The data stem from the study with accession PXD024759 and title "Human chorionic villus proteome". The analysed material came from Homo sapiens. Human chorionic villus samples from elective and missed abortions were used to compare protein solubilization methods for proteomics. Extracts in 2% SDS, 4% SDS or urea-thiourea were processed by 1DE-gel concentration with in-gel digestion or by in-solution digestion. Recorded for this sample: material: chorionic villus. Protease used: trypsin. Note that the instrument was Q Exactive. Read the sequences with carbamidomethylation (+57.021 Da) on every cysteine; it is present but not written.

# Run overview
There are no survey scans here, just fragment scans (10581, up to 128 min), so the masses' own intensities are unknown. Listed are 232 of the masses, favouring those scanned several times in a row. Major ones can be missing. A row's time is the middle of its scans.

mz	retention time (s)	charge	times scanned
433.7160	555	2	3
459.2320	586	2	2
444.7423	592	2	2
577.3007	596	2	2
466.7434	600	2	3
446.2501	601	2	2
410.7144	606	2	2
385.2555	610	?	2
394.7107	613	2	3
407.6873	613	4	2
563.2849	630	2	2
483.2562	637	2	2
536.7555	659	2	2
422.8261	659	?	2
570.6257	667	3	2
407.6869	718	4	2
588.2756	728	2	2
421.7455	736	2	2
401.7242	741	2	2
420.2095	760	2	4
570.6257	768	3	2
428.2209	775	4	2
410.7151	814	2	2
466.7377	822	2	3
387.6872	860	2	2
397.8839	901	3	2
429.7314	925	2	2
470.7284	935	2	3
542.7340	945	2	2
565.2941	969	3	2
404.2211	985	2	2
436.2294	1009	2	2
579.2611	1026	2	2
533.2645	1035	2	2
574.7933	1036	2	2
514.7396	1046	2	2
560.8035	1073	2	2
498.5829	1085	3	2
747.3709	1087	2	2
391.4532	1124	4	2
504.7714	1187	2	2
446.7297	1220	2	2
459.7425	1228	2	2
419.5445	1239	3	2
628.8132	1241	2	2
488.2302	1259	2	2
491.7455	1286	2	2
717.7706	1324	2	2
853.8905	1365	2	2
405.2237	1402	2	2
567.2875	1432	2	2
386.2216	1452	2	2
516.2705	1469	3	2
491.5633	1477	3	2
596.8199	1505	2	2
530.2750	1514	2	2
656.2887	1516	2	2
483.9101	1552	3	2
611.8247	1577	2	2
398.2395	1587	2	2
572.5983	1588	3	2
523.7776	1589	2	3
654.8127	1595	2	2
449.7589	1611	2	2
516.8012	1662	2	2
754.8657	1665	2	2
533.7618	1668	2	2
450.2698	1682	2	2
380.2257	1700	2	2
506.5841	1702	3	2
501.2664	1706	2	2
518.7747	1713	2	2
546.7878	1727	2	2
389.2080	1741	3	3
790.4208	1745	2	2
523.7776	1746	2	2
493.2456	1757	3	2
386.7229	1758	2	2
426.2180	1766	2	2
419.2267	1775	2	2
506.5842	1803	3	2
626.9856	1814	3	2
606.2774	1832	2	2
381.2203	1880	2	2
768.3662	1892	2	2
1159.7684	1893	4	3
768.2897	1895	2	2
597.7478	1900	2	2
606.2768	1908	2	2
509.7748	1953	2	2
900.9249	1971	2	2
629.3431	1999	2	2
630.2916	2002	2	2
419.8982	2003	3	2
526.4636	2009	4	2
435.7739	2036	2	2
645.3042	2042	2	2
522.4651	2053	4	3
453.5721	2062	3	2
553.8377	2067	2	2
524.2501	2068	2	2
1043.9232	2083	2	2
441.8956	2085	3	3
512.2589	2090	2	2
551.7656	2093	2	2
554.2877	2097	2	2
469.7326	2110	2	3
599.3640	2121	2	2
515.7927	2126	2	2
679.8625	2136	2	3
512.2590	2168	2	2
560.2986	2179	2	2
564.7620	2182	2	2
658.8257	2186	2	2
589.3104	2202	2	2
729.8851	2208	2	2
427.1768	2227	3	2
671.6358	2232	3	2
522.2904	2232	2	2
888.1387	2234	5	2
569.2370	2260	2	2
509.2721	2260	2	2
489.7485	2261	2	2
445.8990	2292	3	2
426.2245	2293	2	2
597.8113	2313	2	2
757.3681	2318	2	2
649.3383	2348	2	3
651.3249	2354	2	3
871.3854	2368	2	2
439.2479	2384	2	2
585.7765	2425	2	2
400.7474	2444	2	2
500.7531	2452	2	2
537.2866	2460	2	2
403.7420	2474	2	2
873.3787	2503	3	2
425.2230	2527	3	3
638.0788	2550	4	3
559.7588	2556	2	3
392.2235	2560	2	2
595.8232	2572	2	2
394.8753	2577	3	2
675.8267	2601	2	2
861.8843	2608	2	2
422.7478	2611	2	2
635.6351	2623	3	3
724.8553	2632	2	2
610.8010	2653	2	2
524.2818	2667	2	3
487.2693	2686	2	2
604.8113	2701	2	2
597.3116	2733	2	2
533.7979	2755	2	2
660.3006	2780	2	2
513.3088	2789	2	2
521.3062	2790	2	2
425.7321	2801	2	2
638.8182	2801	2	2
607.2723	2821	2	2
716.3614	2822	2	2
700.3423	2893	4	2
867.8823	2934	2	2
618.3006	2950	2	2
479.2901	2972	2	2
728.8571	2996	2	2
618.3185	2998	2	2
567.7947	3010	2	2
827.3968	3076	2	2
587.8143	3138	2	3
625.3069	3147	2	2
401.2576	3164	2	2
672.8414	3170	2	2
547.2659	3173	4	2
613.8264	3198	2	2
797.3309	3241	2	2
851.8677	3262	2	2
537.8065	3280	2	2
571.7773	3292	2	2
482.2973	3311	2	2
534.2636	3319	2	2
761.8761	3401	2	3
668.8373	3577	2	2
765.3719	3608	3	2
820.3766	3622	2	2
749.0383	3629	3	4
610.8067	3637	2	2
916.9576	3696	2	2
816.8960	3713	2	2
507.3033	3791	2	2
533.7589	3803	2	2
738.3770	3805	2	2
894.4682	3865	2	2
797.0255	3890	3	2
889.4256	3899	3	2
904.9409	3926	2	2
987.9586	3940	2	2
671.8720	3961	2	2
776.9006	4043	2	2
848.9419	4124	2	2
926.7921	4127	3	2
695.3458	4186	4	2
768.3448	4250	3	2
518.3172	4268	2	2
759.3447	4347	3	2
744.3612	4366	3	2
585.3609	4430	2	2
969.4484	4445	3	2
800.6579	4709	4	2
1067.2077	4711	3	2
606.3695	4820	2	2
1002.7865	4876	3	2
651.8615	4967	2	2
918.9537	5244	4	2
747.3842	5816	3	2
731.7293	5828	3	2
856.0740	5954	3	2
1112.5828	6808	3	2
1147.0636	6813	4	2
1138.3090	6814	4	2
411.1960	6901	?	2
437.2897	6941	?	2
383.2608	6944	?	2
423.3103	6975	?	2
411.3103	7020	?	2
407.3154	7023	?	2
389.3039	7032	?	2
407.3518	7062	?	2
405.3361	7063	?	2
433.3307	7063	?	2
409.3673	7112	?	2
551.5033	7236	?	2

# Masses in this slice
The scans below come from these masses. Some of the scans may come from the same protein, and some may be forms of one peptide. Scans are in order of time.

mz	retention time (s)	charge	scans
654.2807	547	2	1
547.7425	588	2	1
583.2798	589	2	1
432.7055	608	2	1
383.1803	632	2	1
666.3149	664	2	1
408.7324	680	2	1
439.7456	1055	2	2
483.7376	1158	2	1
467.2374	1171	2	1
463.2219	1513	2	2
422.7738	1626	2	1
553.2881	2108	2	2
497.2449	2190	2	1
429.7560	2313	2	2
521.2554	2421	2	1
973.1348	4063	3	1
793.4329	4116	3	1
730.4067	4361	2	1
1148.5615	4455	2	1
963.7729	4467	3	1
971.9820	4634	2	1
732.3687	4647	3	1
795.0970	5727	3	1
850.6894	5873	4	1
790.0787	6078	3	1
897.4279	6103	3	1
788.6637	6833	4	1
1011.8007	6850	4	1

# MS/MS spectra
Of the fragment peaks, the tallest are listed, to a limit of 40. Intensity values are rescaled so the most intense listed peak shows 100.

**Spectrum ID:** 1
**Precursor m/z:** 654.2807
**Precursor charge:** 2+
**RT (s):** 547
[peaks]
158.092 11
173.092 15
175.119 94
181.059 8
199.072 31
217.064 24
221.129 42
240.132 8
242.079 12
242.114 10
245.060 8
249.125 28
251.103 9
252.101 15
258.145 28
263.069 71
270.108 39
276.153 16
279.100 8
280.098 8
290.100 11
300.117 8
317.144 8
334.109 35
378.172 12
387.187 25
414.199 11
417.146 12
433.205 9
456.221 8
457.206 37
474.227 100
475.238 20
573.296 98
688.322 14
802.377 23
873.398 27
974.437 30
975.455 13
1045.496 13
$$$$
Assignments: y_1-NH3 at 158.09 | AT internal at 173.09 | y_1 at 175.12 | b_2-CH4SO at 199.07 | b_2-H2O at 245.06 | b_2 at 263.07 | b_3-CH4SO at 270.11 | PSD internal at 300.12 | b_3 at 334.11 | b_4-H2O at 417.15 | y_4-H2O at 456.22 | y_4-NH3 at 457.21 | y_4 at 474.23 | y_5 at 573.30 | y_6 at 688.32 | y_7 at 802.38 | y_8 at 873.40 | y_9 at 974.44 | y_10 at 1045.50
Candidates:
1. M[Oxidation]DATANDVPSDR [confident]

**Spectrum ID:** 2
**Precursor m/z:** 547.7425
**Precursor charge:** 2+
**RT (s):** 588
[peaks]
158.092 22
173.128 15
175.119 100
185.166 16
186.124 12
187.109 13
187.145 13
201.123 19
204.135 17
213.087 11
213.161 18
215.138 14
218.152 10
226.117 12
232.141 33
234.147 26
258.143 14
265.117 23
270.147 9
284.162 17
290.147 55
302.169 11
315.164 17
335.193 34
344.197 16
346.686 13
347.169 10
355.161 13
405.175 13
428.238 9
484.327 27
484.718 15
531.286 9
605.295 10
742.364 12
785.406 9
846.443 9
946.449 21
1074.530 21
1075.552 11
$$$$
Assignments: no ion series assigned
Candidates: no confident match

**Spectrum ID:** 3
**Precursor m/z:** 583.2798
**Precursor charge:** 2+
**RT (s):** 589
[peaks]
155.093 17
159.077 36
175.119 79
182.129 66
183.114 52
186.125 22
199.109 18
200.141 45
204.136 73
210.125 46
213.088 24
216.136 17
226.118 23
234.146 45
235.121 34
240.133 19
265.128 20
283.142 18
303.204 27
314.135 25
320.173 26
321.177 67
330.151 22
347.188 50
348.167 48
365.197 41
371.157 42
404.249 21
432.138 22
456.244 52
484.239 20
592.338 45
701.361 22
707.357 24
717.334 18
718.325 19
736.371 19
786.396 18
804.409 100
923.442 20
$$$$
Assignments: y_2-H2O at 186.13 | y_2 at 204.14 | a_3 at 216.14 | b_3-H2O at 226.12 | b_4-H2O at 283.14 | y_3 at 303.20 | y_4 at 404.25 | y_7 at 736.37
Candidates:
1. AATGECTATVGK [probable]

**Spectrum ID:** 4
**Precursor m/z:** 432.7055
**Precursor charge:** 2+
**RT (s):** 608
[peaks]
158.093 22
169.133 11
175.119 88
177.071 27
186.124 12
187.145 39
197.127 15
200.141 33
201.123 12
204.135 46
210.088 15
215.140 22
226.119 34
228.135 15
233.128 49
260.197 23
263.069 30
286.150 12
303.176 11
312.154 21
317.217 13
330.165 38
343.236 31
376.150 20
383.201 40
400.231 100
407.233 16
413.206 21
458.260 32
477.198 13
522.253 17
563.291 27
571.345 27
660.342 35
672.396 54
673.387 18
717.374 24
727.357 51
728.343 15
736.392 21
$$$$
Assignments: y_1-NH3 at 158.09 | y_1 at 175.12 | a_2 at 177.07 | y_2-NH3 at 286.15 | y_2 at 303.18 | y_3-NH3 at 383.20 | y_3 at 400.23 | y_4 at 563.29 | y_5 at 660.34 | y_6 at 717.37
Candidates:
1. M[Oxidation]GPYPQR [confident]

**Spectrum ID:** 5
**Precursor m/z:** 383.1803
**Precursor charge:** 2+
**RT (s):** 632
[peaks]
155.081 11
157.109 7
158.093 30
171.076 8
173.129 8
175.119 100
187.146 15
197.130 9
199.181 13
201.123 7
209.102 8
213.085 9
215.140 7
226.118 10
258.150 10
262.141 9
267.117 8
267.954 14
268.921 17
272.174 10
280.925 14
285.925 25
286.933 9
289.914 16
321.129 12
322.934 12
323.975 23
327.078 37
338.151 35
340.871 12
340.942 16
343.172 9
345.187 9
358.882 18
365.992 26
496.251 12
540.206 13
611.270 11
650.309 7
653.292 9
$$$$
Assignments: b_2 at 155.08 | y_1-H2O at 157.11 | y_1-NH3 at 158.09 | y_1 at 175.12 | y_4 at 496.25 | y_5 at 611.27
Candidates:
1. GPDSSFR [probable]

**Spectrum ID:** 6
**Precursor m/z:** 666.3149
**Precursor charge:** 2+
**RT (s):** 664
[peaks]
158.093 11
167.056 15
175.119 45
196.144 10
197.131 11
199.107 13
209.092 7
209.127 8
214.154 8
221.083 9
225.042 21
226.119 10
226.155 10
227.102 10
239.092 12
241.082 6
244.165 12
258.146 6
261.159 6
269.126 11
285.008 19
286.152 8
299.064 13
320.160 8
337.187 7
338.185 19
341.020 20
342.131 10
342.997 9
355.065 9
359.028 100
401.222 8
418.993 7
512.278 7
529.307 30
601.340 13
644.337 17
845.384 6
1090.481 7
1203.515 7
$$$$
Assignments: b_2-NH3 at 209.13 | b_2 at 226.16 | y_2 at 244.17 | b_3-H2O at 337.19 | y_4-NH3 at 512.28 | y_4 at 529.31 | y_5 at 644.34 | y_6-NH3 at 845.38 | y_9 at 1203.52
Candidates:
1. KPEDW[Dioxidation]DERPK [probable]

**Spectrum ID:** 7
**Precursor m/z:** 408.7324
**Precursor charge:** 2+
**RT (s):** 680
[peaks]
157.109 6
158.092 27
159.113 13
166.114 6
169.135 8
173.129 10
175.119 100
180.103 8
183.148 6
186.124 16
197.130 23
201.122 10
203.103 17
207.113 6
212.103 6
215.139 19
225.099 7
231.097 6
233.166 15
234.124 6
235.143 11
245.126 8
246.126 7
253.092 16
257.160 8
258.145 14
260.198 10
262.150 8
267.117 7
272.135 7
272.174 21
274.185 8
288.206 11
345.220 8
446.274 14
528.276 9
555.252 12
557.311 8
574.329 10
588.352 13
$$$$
Assignments: no ion series assigned
Candidates: none found

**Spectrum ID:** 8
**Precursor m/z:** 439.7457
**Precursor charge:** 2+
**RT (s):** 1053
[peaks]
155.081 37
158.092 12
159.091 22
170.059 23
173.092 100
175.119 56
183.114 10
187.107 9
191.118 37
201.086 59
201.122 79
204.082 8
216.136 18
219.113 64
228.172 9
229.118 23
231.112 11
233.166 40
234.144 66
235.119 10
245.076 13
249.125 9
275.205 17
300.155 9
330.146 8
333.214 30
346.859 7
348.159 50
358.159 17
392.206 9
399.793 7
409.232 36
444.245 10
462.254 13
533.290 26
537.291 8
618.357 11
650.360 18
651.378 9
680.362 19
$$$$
Assignments: y_1-NH3 at 158.09 | y_1 at 175.12 | a_2 at 201.12 | b_2 at 229.12 | y_3-NH3 at 392.21 | y_3 at 409.23 | y_4 at 537.29 | y_5 at 650.36
Candidates:
1. DLLQPHR [probable]

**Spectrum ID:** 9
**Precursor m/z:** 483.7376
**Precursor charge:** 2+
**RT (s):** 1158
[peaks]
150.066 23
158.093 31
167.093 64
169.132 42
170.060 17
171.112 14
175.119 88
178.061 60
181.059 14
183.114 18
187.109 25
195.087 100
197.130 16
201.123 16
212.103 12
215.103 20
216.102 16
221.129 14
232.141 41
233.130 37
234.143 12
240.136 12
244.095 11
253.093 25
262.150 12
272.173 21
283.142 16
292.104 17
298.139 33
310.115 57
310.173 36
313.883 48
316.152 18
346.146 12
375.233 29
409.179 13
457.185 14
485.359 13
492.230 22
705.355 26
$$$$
Assignments: a_2 at 167.09 | b_2 at 195.09 | b_3-H2O at 292.10 | DVT-H2O internal at 298.14 | b_3 at 310.12 | y_2 at 310.17 | DVT internal at 316.15 | b_4 at 409.18 | b_5-H2O at 492.23
Candidates:
1. GHDVTFYK [probable]

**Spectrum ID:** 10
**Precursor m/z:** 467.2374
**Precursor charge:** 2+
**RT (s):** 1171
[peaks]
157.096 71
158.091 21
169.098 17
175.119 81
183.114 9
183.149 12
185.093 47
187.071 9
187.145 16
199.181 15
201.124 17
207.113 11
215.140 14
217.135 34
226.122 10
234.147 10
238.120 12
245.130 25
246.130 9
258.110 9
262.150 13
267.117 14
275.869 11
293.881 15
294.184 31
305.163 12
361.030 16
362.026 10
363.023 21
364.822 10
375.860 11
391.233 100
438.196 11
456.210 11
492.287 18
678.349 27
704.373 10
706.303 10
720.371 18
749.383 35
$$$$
Assignments: a_2 at 157.10 | PA internal at 169.10 | b_2 at 185.09 | GE internal at 187.07 | PF-CO internal at 217.14 | PAG internal at 226.12 | b_3-H2O at 238.12 | PF internal at 245.13 | AGE internal at 258.11 | y_2 at 294.18 | y_3 at 391.23 | PAGET internal at 456.21 | y_4 at 492.29 | y_6 at 678.35 | y_7 at 749.38
Candidates:
1. SPAGETPFK [confident]

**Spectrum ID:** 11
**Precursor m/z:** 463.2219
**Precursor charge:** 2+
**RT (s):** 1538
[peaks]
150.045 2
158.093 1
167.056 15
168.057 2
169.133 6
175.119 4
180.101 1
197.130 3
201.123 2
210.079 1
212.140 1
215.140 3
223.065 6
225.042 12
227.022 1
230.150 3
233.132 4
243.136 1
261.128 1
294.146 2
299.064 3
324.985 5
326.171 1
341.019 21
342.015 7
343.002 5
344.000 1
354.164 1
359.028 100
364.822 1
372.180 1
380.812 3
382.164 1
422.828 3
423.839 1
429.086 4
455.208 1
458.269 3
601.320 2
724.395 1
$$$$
Assignments: b_2-CH4SO at 197.13 | y_2-CH4SO at 230.15 | a_2 at 233.13 | b_2 at 261.13 | y_2 at 294.15 | b_3-CH4SO at 326.17 | y_5-CH4SO at 601.32
Candidates:
1. M[Oxidation]LEEIM[Oxidation]K [probable]

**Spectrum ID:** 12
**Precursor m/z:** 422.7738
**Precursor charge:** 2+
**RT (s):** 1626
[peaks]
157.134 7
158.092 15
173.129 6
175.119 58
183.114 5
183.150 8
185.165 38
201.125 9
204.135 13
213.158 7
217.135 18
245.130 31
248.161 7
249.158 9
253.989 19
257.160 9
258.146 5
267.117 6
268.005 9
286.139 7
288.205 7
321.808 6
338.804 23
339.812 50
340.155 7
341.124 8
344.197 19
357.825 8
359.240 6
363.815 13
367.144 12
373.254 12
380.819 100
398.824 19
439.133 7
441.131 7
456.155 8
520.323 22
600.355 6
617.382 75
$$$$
Assignments: y_1-NH3 at 158.09 | y_1 at 175.12 | y_2-NH3 at 257.16 | PFV internal at 344.20 | y_3 at 373.25 | y_4 at 520.32 | y_5-NH3 at 600.36 | y_5 at 617.38
Candidates:
1. VKPFVVR [confident]

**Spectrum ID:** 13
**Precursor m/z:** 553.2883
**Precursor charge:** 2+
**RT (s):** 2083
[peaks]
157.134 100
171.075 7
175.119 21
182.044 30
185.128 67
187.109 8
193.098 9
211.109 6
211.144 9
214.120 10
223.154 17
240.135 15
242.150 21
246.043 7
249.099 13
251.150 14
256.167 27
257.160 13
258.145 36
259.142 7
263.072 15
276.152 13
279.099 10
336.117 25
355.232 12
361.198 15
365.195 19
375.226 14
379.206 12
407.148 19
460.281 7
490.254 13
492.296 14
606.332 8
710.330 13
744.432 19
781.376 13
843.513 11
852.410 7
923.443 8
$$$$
Assignments: y_1 at 175.12 | y_2-NH3 at 259.14 | b_2 at 263.07 | y_4 at 460.28 | y_7 at 744.43 | y_8 at 843.51
Candidates:
1. DM[Oxidation]VGQVAITR [probable]
Another precursor seems to contribute: ALAAAGYDVEK [z=2] - b_2 at 185.13 | b_3 at 256.17 | y_3 at 375.23 | y_6 at 710.33 | y_7 at 781.38 | y_8 at 852.41 | y_9 at 923.44

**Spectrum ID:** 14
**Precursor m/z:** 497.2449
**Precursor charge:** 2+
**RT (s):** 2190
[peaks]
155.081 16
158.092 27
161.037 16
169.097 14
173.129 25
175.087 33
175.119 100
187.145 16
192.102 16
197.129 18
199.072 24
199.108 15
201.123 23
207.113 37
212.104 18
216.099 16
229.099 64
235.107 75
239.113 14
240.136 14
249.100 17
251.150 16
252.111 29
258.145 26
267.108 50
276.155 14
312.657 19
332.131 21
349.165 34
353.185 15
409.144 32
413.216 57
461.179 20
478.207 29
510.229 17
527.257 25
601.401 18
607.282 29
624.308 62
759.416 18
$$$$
Assignments: y_1-NH3 at 158.09 | y_1 at 175.12 | b_3-H2O at 240.14 | b_3 at 258.15 | b_6 at 607.28
Candidates:
1. GTVFAMDPR [probable]

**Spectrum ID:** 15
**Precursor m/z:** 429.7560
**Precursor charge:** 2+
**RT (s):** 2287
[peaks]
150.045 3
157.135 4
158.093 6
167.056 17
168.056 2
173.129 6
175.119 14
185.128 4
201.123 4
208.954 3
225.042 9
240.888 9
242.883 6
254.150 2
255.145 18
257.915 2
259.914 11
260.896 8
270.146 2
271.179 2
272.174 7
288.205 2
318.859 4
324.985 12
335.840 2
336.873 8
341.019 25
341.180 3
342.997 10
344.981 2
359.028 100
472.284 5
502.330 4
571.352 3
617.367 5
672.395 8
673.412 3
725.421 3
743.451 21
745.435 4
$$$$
Assignments: y_1-NH3 at 158.09 | y_1 at 175.12 | y_2-NH3 at 271.18 | y_2 at 288.21 | y_4 at 502.33 | y_5 at 617.37 | y_6 at 745.44
Candidates:
1. LQDLTLR [probable]

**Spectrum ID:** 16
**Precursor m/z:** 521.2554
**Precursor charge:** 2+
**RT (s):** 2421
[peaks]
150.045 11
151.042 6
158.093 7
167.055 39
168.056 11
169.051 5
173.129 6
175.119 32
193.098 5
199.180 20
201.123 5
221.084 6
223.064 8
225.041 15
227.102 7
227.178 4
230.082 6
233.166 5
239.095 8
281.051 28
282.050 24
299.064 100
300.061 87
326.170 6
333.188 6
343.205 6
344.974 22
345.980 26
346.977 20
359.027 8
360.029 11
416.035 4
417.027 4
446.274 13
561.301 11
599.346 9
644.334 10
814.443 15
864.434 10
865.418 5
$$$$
Assignments: y_1-NH3 at 158.09 | y_1 at 175.12 | y_3 at 333.19 | y_4 at 446.27 | y_5 at 561.30 | y_6-CH4SO at 644.33
Candidates:
1. LGYM[Oxidation]DLASR [probable]

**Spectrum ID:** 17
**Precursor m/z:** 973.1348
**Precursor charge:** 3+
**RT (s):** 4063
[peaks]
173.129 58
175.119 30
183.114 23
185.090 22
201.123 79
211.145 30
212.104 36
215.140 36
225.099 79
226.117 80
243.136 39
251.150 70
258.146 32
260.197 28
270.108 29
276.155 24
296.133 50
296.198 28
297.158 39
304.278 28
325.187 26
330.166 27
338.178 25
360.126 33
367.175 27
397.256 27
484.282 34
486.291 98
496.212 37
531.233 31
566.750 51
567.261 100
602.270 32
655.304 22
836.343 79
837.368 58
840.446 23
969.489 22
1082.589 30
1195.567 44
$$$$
Assignments: b_2 at 225.10 | APG internal at 226.12 | y_2-H2O at 258.15 | PGD internal at 270.11 | y_2 at 276.16 | b_3 at 296.13 | b_4 at 367.18 | y_4 at 486.29 | b_5 at 496.21 | b_11++ at 531.23 | b_12++ at 566.75 | b_6 at 567.26 | b_13++ at 602.27 | b_9 at 836.34
Candidates:
1. SHAAEAPGDPQAAASLLAPM[Oxidation]DVGEEPLEK [probable]

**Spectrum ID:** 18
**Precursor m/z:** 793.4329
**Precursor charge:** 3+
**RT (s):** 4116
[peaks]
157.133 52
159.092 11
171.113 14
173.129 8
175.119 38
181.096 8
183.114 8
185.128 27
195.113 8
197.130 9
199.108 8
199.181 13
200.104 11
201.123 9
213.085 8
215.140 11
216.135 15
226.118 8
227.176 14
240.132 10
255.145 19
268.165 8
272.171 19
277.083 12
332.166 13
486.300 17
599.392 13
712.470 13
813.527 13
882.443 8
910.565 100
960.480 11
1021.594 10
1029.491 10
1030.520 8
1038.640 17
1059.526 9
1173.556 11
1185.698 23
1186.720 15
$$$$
Assignments: a_2 at 157.13 | PT-CO internal at 171.11 | y_1 at 175.12 | PT-H2O internal at 181.10 | b_2 at 185.13 | TL-H2O internal at 197.13 | PT internal at 199.11 | LL-CO internal at 199.18 | TL internal at 215.14 | SK internal at 216.14 | QP internal at 226.12 | LL internal at 227.18 | y_2-NH3 at 255.15 | b_3-CH4SO at 268.17 | y_2 at 272.17 | M[Oxidation]E internal at 277.08 | b_3 at 332.17 | y_4 at 486.30 | y_5 at 599.39 | y_6 at 712.47 | y_7 at 813.53 | y_8 at 910.57 | y_9-NH3 at 1021.59 | y_9 at 1038.64 | y_10 at 1185.70
Candidates:
1. AIM[Oxidation]EKLEM[Oxidation]SKFQPTLLTLPR [confident]

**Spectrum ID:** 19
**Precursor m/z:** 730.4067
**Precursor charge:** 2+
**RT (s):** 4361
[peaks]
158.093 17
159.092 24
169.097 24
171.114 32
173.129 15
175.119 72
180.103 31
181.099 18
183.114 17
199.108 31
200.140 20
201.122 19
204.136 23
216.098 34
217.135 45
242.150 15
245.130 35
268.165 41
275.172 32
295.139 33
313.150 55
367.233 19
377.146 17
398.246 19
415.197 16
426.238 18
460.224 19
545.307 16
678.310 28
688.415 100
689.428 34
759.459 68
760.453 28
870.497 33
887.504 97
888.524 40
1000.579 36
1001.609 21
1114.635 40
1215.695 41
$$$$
Assignments: y_1-NH3 at 158.09 | AP internal at 169.10 | AV internal at 171.11 | y_1 at 175.12 | PT-H2O internal at 181.10 | PT internal at 199.11 | TN internal at 216.10 | a_2 at 217.14 | IQ internal at 242.15 | b_2 at 245.13 | PAV internal at 268.17 | PTN-H2O internal at 295.14 | PTN internal at 313.15 | PAVV internal at 367.23 | PTNI internal at 426.24 | b_4 at 460.22 | y_6 at 688.42 | y_7 at 759.46 | y_8-NH3 at 870.50 | y_8 at 887.50 | y_9 at 1000.58 | y_10 at 1114.64 | y_11 at 1215.70
Candidates:
1. FPTNIQAPAVVFR [confident]

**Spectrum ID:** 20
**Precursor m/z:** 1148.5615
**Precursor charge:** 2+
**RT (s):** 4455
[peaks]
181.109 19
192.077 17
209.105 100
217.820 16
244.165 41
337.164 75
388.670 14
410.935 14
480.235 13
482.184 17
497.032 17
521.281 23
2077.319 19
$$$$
Assignments: a_2 at 181.11 | b_2 at 209.11 | y_2 at 244.17 | b_3 at 337.16 | b_5 at 521.28
Candidates:
1. AHQLAIDTYQEFEETYIPK [possible]

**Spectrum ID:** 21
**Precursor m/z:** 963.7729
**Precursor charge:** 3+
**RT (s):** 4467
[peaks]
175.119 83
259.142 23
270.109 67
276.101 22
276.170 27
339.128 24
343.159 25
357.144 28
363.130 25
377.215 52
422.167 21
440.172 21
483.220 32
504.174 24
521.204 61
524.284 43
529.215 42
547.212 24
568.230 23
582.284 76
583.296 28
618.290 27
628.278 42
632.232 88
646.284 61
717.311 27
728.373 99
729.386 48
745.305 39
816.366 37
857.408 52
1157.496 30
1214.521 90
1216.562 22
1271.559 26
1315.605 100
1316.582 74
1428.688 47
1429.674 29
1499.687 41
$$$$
Assignments: y_1 at 175.12 | y_2-NH3 at 259.14 | PGD internal at 270.11 | M[Oxidation]Q internal at 276.10 | y_2 at 276.17 | PSSA internal at 343.16 | y_3 at 377.22 | b_6-CH4SO at 483.22 | PGDSM[Oxidation] internal at 504.17 | y_4 at 524.28 | b_6-H2O at 529.22 | b_6 at 547.21 | b_7-CH4SO at 582.28 | a_7 at 618.29 | b_7-H2O at 628.28 | PGDSM[Oxidation]Q internal at 632.23 | b_7 at 646.28 | y_6 at 728.37 | y_7 at 857.41 | y_11 at 1214.52 | y_12 at 1315.61 | y_13 at 1428.69 | y_14 at 1499.69
Candidates:
1. M[Oxidation]GPSSAVPGDSM[Oxidation]QLAITGGNEEGFFTTR [probable]

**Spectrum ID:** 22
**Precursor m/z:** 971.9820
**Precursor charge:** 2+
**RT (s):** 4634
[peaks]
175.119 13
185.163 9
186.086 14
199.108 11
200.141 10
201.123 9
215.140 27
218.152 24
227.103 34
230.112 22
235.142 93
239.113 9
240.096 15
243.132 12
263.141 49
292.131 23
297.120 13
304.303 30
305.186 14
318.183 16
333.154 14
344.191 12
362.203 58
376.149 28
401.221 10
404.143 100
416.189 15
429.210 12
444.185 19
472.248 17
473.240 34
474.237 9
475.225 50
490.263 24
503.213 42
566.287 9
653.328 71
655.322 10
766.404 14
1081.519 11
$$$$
Assignments: QG internal at 186.09 | y_2-H2O at 200.14 | y_2-NH3 at 201.12 | LT internal at 215.14 | y_2 at 218.15 | TQ internal at 230.11 | YV-CO internal at 235.14 | YV internal at 263.14 | YQ internal at 292.13 | y_3 at 305.19 | GFI internal at 318.18 | QGF internal at 333.15 | y_4-H2O at 344.19 | y_4 at 362.20 | a_3 at 376.15 | b_3 at 404.14 | y_5-H2O at 472.25 | y_5-NH3 at 473.24 | y_5 at 490.26 | b_4 at 503.21 | y_6 at 653.33 | y_12-H2O++ at 655.32 | y_7 at 766.40 | y_10-NH3 at 1081.52
Candidates:
1. [Gln->pyro-Glu]-QEYVLTQQGFIYQGSAK [confident]

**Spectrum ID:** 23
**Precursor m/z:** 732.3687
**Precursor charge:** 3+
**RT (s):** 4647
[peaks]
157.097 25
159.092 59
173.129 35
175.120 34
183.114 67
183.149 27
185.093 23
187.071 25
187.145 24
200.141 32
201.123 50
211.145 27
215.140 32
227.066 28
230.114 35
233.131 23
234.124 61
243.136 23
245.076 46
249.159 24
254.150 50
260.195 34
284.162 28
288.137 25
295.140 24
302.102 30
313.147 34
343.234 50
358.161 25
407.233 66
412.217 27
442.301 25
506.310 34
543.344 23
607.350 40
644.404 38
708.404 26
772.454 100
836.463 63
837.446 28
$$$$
Assignments: imm W at 159.09 | a_2 at 173.13 | b_2-H2O at 183.11 | b_2 at 201.12 | SAA internal at 230.11 | b_3-H2O at 254.15 | y_2 at 260.20 | DEG internal at 302.10 | y_3-CH4SO at 343.23 | LED internal at 358.16 | y_3 at 407.23 | b_5-H2O at 412.22 | y_4-CH4SO at 442.30 | y_4 at 506.31 | y_5 at 607.35 | y_6-CH4SO at 644.40 | y_6 at 708.40 | y_8-CH4SO at 772.45 | y_8 at 836.46
Candidates:
1. LSAASTWLEDEGVGATTVM[Oxidation]LK [probable]

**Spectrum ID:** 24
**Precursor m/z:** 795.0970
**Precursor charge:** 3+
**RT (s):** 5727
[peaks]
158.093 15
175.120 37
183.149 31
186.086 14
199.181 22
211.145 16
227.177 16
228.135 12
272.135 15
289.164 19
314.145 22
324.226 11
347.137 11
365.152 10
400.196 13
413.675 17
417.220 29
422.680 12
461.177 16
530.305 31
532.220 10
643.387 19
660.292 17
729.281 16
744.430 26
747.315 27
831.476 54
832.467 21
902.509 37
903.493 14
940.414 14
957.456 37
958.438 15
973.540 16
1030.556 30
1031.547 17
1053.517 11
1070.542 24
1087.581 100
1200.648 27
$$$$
Assignments: a_2 at 158.09 | y_1 at 175.12 | PI-CO internal at 183.15 | b_2 at 186.09 | IL-CO internal at 199.18 | PI internal at 211.15 | IL internal at 227.18 | LGG internal at 228.14 | y_2-NH3 at 272.14 | y_2 at 289.16 | b_3 at 314.15 | PIL internal at 324.23 | AQM[Oxidation] internal at 347.14 | y_3-NH3 at 400.20 | y_3 at 417.22 | b_4 at 461.18 | y_4 at 530.31 | b_5 at 532.22 | y_5 at 643.39 | y_6 at 744.43 | b_7 at 747.32 | y_7 at 831.48 | y_8 at 902.51 | b_9-NH3 at 940.41 | b_9 at 957.46 | y_9 at 973.54 | y_10 at 1030.56 | b_10-NH3 at 1053.52 | b_10 at 1070.54 | y_11 at 1087.58 | y_12 at 1200.65
Candidates:
1. NAQM[Oxidation]AQSPILLLGGAASTLLQNR [confident]

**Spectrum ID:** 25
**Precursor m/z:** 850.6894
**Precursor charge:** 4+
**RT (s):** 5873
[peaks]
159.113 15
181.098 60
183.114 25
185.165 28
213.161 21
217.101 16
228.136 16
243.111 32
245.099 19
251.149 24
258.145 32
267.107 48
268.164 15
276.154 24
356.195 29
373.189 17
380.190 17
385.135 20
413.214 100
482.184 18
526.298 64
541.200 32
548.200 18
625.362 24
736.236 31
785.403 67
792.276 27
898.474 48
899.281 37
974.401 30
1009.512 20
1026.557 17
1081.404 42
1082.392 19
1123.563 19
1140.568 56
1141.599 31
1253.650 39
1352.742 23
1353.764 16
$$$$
Assignments: a_2 at 185.17 | b_2 at 213.16 | y_2-NH3 at 258.15
Candidates:
1. LVAEVSLQNPLPVALEGCTFTVEGAGLTEEQK [possible]

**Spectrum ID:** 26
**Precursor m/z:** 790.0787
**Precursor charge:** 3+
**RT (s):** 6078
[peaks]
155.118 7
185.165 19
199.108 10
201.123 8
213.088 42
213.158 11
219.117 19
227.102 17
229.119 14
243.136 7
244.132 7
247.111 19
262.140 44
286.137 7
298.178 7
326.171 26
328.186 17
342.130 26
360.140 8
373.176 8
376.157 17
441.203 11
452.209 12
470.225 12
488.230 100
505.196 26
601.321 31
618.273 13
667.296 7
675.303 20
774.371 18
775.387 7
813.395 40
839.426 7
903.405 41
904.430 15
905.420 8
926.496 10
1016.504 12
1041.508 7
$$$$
Assignments: LV-CO internal at 185.17 | PE-CO internal at 199.11 | VE-CO internal at 201.12 | PD internal at 213.09 | LV internal at 213.16 | a_2 at 219.12 | PE internal at 227.10 | VE internal at 229.12 | EI internal at 243.14 | y_2-H2O at 244.13 | b_2 at 247.11 | y_2 at 262.14 | DLP internal at 326.17 | VLD internal at 328.19 | PED internal at 342.13 | y_3-H2O at 373.18 | b_3 at 376.16 | y_4-H2O at 470.23 | y_4 at 488.23 | b_4 at 505.20 | y_5 at 601.32 | b_5 at 618.27 | PDLPED internal at 667.30 | b_6 at 675.30 | b_7 at 774.37 | y_7 at 813.40 | b_8 at 903.41 | y_8 at 926.50 | b_9 at 1016.50 | y_9 at 1041.51
Candidates:
1. M[Oxidation]VEEIGVELVVLDLPDLPEDK [confident]

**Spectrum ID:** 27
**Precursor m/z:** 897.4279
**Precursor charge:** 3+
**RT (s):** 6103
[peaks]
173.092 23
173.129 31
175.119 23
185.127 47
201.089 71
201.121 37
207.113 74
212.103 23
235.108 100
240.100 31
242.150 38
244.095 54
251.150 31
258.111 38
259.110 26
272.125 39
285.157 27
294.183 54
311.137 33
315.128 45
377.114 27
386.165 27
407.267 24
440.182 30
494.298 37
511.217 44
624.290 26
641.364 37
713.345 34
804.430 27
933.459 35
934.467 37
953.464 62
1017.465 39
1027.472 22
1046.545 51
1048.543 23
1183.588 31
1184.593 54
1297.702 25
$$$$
Assignments: b_3-H2O at 240.10 | GAD internal at 244.10 | b_3 at 258.11 | AAE internal at 272.13 | y_2 at 294.18 | b_4-H2O at 311.14 | AGAD internal at 315.13 | GGM[Oxidation]D internal at 377.11 | y_3 at 407.27 | b_5-H2O at 440.18 | y_4 at 494.30 | b_6-H2O at 511.22 | b_7-H2O at 624.29 | y_5 at 641.36 | b_8 at 713.35 | y_9 at 1017.47 | b_12 at 1027.47
Candidates:
1. EGAAEALAAGADIAEFSVGGM[Oxidation]DFSLFK [probable]

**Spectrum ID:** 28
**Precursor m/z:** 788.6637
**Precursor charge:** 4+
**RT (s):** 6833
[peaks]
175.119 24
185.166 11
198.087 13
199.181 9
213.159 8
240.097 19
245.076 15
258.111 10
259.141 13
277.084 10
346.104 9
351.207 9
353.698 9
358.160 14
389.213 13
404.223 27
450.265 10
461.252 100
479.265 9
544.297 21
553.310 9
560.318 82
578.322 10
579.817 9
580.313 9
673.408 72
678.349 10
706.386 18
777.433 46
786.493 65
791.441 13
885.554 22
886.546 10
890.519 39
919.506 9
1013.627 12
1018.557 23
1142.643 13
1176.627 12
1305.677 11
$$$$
Assignments: y_1 at 175.12 | VI-CO internal at 185.17 | VI internal at 213.16 | EQ-H2O internal at 240.10 | DE internal at 245.08 | EQ internal at 258.11 | y_2-NH3 at 259.14 | EM[Oxidation] internal at 277.08 | b_4 at 351.21 | LDE internal at 358.16 | y_4 at 404.22 | b_5 at 450.27 | y_5 at 461.25 | PGPVQ internal at 479.27 | y_6 at 560.32 | b_6 at 578.32 | y_7 at 673.41 | b_7 at 706.39 | b_8 at 777.43 | y_8 at 786.49 | y_9 at 885.55 | b_9 at 890.52 | y_10 at 1013.63 | b_10 at 1018.56 | y_11 at 1142.64 | b_12 at 1176.63 | b_13 at 1305.68
Candidates:
1. VPGPVQQALQSAEM[Oxidation]SLDEIEQVILVGGATR [confident]

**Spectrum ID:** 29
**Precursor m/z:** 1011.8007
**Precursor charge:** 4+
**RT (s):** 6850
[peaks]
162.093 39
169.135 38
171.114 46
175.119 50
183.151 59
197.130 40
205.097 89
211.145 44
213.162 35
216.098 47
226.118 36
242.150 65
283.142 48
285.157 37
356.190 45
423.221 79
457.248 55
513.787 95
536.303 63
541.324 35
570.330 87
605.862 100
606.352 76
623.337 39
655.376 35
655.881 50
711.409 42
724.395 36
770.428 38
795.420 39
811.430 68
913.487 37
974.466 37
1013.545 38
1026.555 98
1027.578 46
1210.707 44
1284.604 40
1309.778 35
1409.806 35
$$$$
Assignments: PI internal at 211.15 | SQ internal at 216.10 | QP internal at 226.12 | LQ internal at 242.15 | GINA internal at 356.19 | y_3 at 423.22 | b_8++ at 457.25 | b_9++ at 513.79 | y_4 at 536.30 | b_10++ at 570.33 | b_11++ at 605.86 | y_5 at 623.34 | b_12++ at 655.38 | b_12++ isotope at 655.88 | y_6 at 724.40 | y_7 at 811.43 | b_8 at 913.49 | y_8 at 974.47 | b_9 at 1026.56 | b_11 at 1210.71 | y_10 at 1284.60 | b_12 at 1309.78
Candidates:
1. SPAYRQPILIAVVLQLSQQLSGINAVFYYSTSIFEK [probable]

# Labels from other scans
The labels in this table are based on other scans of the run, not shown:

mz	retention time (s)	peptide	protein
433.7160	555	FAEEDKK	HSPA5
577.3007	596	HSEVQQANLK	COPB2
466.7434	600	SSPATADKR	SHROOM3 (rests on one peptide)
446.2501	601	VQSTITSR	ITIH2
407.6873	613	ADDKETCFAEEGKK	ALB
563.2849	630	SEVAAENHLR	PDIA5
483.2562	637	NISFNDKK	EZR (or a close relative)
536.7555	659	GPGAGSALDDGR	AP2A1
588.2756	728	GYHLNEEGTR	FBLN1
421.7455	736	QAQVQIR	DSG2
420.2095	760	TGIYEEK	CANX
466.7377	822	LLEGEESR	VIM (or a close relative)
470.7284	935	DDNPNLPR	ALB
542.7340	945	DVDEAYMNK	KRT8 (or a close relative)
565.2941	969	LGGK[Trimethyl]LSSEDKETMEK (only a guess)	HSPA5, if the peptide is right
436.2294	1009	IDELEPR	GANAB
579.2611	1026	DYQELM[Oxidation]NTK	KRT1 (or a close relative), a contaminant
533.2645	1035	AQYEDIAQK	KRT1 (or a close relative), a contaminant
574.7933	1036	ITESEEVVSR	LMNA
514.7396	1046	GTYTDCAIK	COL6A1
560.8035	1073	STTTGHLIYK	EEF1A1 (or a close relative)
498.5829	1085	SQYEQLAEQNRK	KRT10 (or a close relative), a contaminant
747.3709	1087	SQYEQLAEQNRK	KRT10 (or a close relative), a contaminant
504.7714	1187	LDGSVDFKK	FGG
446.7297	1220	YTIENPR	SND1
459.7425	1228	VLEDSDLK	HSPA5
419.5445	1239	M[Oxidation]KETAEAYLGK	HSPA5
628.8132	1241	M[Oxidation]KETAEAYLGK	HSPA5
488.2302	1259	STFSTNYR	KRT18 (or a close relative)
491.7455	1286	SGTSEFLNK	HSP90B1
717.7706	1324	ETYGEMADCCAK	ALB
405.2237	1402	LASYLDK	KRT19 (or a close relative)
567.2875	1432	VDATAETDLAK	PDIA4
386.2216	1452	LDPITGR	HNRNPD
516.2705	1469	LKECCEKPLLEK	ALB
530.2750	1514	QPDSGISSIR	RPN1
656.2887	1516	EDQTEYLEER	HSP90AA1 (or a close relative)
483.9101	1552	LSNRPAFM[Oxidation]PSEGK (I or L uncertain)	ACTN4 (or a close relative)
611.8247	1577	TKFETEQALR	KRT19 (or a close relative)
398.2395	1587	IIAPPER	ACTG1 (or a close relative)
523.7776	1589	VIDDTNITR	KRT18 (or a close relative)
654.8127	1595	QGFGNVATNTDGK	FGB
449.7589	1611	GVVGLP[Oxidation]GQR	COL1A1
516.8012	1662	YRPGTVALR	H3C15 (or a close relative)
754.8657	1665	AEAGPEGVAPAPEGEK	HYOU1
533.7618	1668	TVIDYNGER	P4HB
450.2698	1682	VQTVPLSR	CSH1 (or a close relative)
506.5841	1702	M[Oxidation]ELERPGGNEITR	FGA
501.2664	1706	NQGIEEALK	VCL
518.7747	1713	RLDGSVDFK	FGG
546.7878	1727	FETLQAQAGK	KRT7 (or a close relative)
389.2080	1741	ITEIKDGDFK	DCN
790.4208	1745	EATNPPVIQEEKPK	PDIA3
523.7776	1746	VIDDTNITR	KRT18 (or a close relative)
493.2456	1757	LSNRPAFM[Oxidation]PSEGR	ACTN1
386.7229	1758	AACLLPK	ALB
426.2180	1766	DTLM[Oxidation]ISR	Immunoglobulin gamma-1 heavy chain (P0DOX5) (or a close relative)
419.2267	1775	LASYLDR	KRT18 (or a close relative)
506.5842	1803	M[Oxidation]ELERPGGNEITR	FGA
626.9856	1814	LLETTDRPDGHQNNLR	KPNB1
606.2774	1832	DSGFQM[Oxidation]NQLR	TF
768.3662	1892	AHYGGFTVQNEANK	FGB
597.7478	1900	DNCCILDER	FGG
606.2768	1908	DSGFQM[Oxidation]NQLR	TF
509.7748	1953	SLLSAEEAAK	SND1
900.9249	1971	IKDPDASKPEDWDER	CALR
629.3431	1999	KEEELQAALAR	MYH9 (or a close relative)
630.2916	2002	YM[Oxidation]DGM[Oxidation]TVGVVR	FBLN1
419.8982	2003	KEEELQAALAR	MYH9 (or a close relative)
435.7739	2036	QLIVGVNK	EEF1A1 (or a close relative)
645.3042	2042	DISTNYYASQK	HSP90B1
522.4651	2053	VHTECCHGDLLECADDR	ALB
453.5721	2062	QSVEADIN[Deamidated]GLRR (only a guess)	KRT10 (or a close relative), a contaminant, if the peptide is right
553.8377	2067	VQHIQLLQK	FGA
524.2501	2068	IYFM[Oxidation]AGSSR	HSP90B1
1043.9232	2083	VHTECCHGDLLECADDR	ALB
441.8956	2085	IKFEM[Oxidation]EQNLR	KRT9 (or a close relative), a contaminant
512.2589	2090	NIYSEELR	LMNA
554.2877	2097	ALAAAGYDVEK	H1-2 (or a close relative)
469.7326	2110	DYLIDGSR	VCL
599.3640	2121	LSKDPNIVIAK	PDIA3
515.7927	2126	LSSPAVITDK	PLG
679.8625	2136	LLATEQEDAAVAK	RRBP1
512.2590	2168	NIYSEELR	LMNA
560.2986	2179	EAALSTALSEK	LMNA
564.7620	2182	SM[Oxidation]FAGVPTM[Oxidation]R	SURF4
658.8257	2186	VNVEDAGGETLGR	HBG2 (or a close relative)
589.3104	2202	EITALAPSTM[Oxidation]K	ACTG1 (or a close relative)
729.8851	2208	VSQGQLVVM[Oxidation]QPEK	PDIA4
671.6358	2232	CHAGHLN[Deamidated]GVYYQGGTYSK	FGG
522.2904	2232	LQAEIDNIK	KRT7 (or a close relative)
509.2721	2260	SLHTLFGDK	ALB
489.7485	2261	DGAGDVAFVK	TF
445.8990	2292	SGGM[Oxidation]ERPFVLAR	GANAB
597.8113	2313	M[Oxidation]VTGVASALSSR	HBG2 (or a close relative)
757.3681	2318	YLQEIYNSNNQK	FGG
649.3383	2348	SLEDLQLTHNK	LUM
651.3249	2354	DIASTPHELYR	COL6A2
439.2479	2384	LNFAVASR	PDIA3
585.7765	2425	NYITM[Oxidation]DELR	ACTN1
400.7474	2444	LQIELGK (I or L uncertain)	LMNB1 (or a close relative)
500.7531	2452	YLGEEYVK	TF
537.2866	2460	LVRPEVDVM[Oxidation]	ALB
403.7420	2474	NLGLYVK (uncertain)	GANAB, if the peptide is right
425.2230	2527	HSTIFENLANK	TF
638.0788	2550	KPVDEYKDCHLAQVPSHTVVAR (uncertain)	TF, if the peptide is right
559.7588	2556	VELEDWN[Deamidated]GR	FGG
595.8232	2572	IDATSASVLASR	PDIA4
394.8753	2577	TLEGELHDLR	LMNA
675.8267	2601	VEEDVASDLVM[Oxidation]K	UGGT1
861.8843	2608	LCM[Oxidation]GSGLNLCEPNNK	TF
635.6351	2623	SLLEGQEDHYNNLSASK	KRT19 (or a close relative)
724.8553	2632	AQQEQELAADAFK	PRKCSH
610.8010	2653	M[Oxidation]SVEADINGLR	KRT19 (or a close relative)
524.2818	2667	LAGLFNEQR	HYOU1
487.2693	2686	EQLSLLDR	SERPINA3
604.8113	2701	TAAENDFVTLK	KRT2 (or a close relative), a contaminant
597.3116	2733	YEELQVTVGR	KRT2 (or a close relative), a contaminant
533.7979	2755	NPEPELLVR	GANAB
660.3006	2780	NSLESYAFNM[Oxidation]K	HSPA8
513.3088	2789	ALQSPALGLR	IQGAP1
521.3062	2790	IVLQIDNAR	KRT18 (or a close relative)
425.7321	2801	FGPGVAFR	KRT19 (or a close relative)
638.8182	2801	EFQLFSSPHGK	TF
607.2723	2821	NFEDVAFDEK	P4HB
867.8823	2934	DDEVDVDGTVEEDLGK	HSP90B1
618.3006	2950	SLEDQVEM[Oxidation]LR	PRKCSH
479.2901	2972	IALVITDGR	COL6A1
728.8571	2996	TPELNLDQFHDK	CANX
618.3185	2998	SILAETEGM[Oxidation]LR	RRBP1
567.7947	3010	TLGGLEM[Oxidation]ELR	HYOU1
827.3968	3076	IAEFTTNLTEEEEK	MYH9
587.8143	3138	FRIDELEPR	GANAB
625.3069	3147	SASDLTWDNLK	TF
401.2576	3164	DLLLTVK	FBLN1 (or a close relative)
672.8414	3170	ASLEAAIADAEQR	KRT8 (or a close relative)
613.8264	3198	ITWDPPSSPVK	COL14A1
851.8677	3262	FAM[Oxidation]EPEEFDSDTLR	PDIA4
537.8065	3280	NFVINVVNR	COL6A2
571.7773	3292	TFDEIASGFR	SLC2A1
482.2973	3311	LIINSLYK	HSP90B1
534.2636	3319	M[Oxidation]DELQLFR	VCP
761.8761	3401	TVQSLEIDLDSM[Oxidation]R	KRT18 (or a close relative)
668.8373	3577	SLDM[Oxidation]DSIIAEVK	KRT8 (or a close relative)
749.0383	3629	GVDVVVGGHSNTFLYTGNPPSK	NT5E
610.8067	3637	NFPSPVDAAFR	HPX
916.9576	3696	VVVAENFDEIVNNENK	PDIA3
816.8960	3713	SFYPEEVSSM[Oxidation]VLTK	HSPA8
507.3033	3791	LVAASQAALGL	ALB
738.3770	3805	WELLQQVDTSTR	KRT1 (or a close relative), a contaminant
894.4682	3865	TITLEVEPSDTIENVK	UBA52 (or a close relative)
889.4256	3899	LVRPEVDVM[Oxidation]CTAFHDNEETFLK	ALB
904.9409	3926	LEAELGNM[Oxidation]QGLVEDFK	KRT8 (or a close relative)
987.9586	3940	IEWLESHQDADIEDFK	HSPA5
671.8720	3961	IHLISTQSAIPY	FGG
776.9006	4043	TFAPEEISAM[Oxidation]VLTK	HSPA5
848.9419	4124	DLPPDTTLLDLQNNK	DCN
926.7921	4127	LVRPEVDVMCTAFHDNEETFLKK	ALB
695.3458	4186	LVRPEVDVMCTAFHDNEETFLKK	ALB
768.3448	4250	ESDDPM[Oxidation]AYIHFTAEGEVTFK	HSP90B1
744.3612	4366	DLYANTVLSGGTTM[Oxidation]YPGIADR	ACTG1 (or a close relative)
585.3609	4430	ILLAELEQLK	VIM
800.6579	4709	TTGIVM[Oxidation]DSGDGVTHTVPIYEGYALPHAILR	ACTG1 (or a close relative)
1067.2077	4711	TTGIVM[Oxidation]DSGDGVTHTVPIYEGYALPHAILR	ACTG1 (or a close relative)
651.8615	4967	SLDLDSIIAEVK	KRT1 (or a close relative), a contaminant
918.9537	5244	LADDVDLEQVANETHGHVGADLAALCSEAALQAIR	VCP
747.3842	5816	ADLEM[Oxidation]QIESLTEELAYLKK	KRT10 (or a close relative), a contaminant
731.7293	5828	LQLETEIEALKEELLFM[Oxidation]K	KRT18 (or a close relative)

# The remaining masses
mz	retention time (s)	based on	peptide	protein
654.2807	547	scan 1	M[Oxidation]DATANDVPSDR	PDIA4
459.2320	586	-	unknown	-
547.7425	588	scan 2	unknown	-
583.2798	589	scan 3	AATGECTATVGK	KNG1
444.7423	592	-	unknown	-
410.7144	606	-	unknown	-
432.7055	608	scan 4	M[Oxidation]GPYPQR	HYOU1
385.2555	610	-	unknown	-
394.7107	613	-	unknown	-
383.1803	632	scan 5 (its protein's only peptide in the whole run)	GPDSSFR	FNDC3A (rests on one peptide)
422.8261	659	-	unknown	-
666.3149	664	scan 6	KPEDW[Dioxidation]DERPK	CANX
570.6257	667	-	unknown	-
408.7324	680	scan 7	unknown	-
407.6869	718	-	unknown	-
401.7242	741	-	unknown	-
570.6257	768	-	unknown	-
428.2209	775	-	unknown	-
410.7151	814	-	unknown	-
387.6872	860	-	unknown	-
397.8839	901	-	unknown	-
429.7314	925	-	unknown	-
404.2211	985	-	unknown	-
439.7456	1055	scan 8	DLLQPHR	POGLUT3
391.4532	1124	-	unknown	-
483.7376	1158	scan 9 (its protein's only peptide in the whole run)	GHDVTFYK	VSIR (rests on one peptide)
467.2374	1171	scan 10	SPAGETPFK	POGLUT3
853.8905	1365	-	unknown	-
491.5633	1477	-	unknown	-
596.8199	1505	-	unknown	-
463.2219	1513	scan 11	M[Oxidation]LEEIM[Oxidation]K	FGG
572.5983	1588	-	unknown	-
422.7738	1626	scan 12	VKPFVVR	HYOU1
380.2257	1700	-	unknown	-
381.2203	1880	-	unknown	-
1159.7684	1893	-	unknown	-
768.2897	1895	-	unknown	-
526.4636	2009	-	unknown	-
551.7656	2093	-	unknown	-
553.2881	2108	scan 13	DM[Oxidation]VGQVAITR	OGDH
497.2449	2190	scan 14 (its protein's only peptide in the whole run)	GTVFAMDPR	GLI3 (rests on one peptide)
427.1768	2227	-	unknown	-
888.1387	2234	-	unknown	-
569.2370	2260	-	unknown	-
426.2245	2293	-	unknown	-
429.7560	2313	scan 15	LQDLTLR	HYOU1 (or a close relative)
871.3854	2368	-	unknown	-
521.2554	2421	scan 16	LGYM[Oxidation]DLASR	LNPEP
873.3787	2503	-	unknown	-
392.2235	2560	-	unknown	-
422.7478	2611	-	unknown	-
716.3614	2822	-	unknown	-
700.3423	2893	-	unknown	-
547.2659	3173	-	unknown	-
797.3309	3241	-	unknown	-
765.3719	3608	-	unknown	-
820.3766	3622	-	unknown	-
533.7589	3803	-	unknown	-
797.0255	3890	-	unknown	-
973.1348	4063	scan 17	SHAAEAPGDPQAAASLLAPM[Oxidation]DVGEEPLEK	ENPP1
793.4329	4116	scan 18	AIM[Oxidation]EKLEM[Oxidation]SKFQPTLLTLPR	SERPING1
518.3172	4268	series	likely an ethoxylated polymer, one of a series with steps of C2H4O	-
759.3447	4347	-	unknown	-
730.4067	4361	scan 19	FPTNIQAPAVVFR	FBLN1
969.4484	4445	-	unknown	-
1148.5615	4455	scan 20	AHQLAIDTYQEFEETYIPK (uncertain)	CSH1 (or a close relative), if the peptide is right
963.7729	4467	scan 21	M[Oxidation]GPSSAVPGDSM[Oxidation]QLAITGGNEEGFFTTR	FBLN1
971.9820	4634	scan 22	[Gln->pyro-Glu]-QEYVLTQQGFIYQGSAK	TGM2
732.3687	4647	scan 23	LSAASTWLEDEGVGATTVM[Oxidation]LK	HYOU1
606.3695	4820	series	likely an ethoxylated polymer, one of a series with steps of C2H4O	-
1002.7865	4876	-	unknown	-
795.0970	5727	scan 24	NAQM[Oxidation]AQSPILLLGGAASTLLQNR	ILVBL
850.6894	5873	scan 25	LVAEVSLQNPLPVALEGCTFTVEGAGLTEEQK (uncertain)	TGM2, if the peptide is right
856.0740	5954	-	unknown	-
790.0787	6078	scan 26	M[Oxidation]VEEIGVELVVLDLPDLPEDK	HYOU1
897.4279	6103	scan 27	EGAAEALAAGADIAEFSVGGM[Oxidation]DFSLFK	UGGT1
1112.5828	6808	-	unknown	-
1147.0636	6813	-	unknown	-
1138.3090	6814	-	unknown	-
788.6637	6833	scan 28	VPGPVQQALQSAEM[Oxidation]SLDEIEQVILVGGATR	HYOU1
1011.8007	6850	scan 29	SPAYRQPILIAVVLQLSQQLSGINAVFYYSTSIFEK	SLC2A1
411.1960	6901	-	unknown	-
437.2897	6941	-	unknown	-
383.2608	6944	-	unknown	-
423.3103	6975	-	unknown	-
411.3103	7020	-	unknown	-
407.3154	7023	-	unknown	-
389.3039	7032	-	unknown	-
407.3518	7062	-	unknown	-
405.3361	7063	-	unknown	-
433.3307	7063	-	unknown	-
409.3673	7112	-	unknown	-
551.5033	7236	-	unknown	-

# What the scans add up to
- Scans 4, 12, 15, 23, 26 and 28: 6 peptides of Hypoxia up-regulated protein 1 (HYOU1, Q9Y4L1). These scans cover residues 359-388, 432-438, 473-479, 695-715, 723-729 and 775-795 of its 999 residues. 1 of the peptides could also come from a close relative.
- Scans 8 and 10: 2 peptides of Protein O-glucosyltransferase 3 (POGLUT3, Q7Z4H8). These scans cover residues 65-73 and 450-456 of its 507 residues.
- Scans 19 and 21: 2 peptides of Isoform C of Fibulin-1 (FBLN1, P23142-4). These scans cover residues 593-633 of its 683 residues.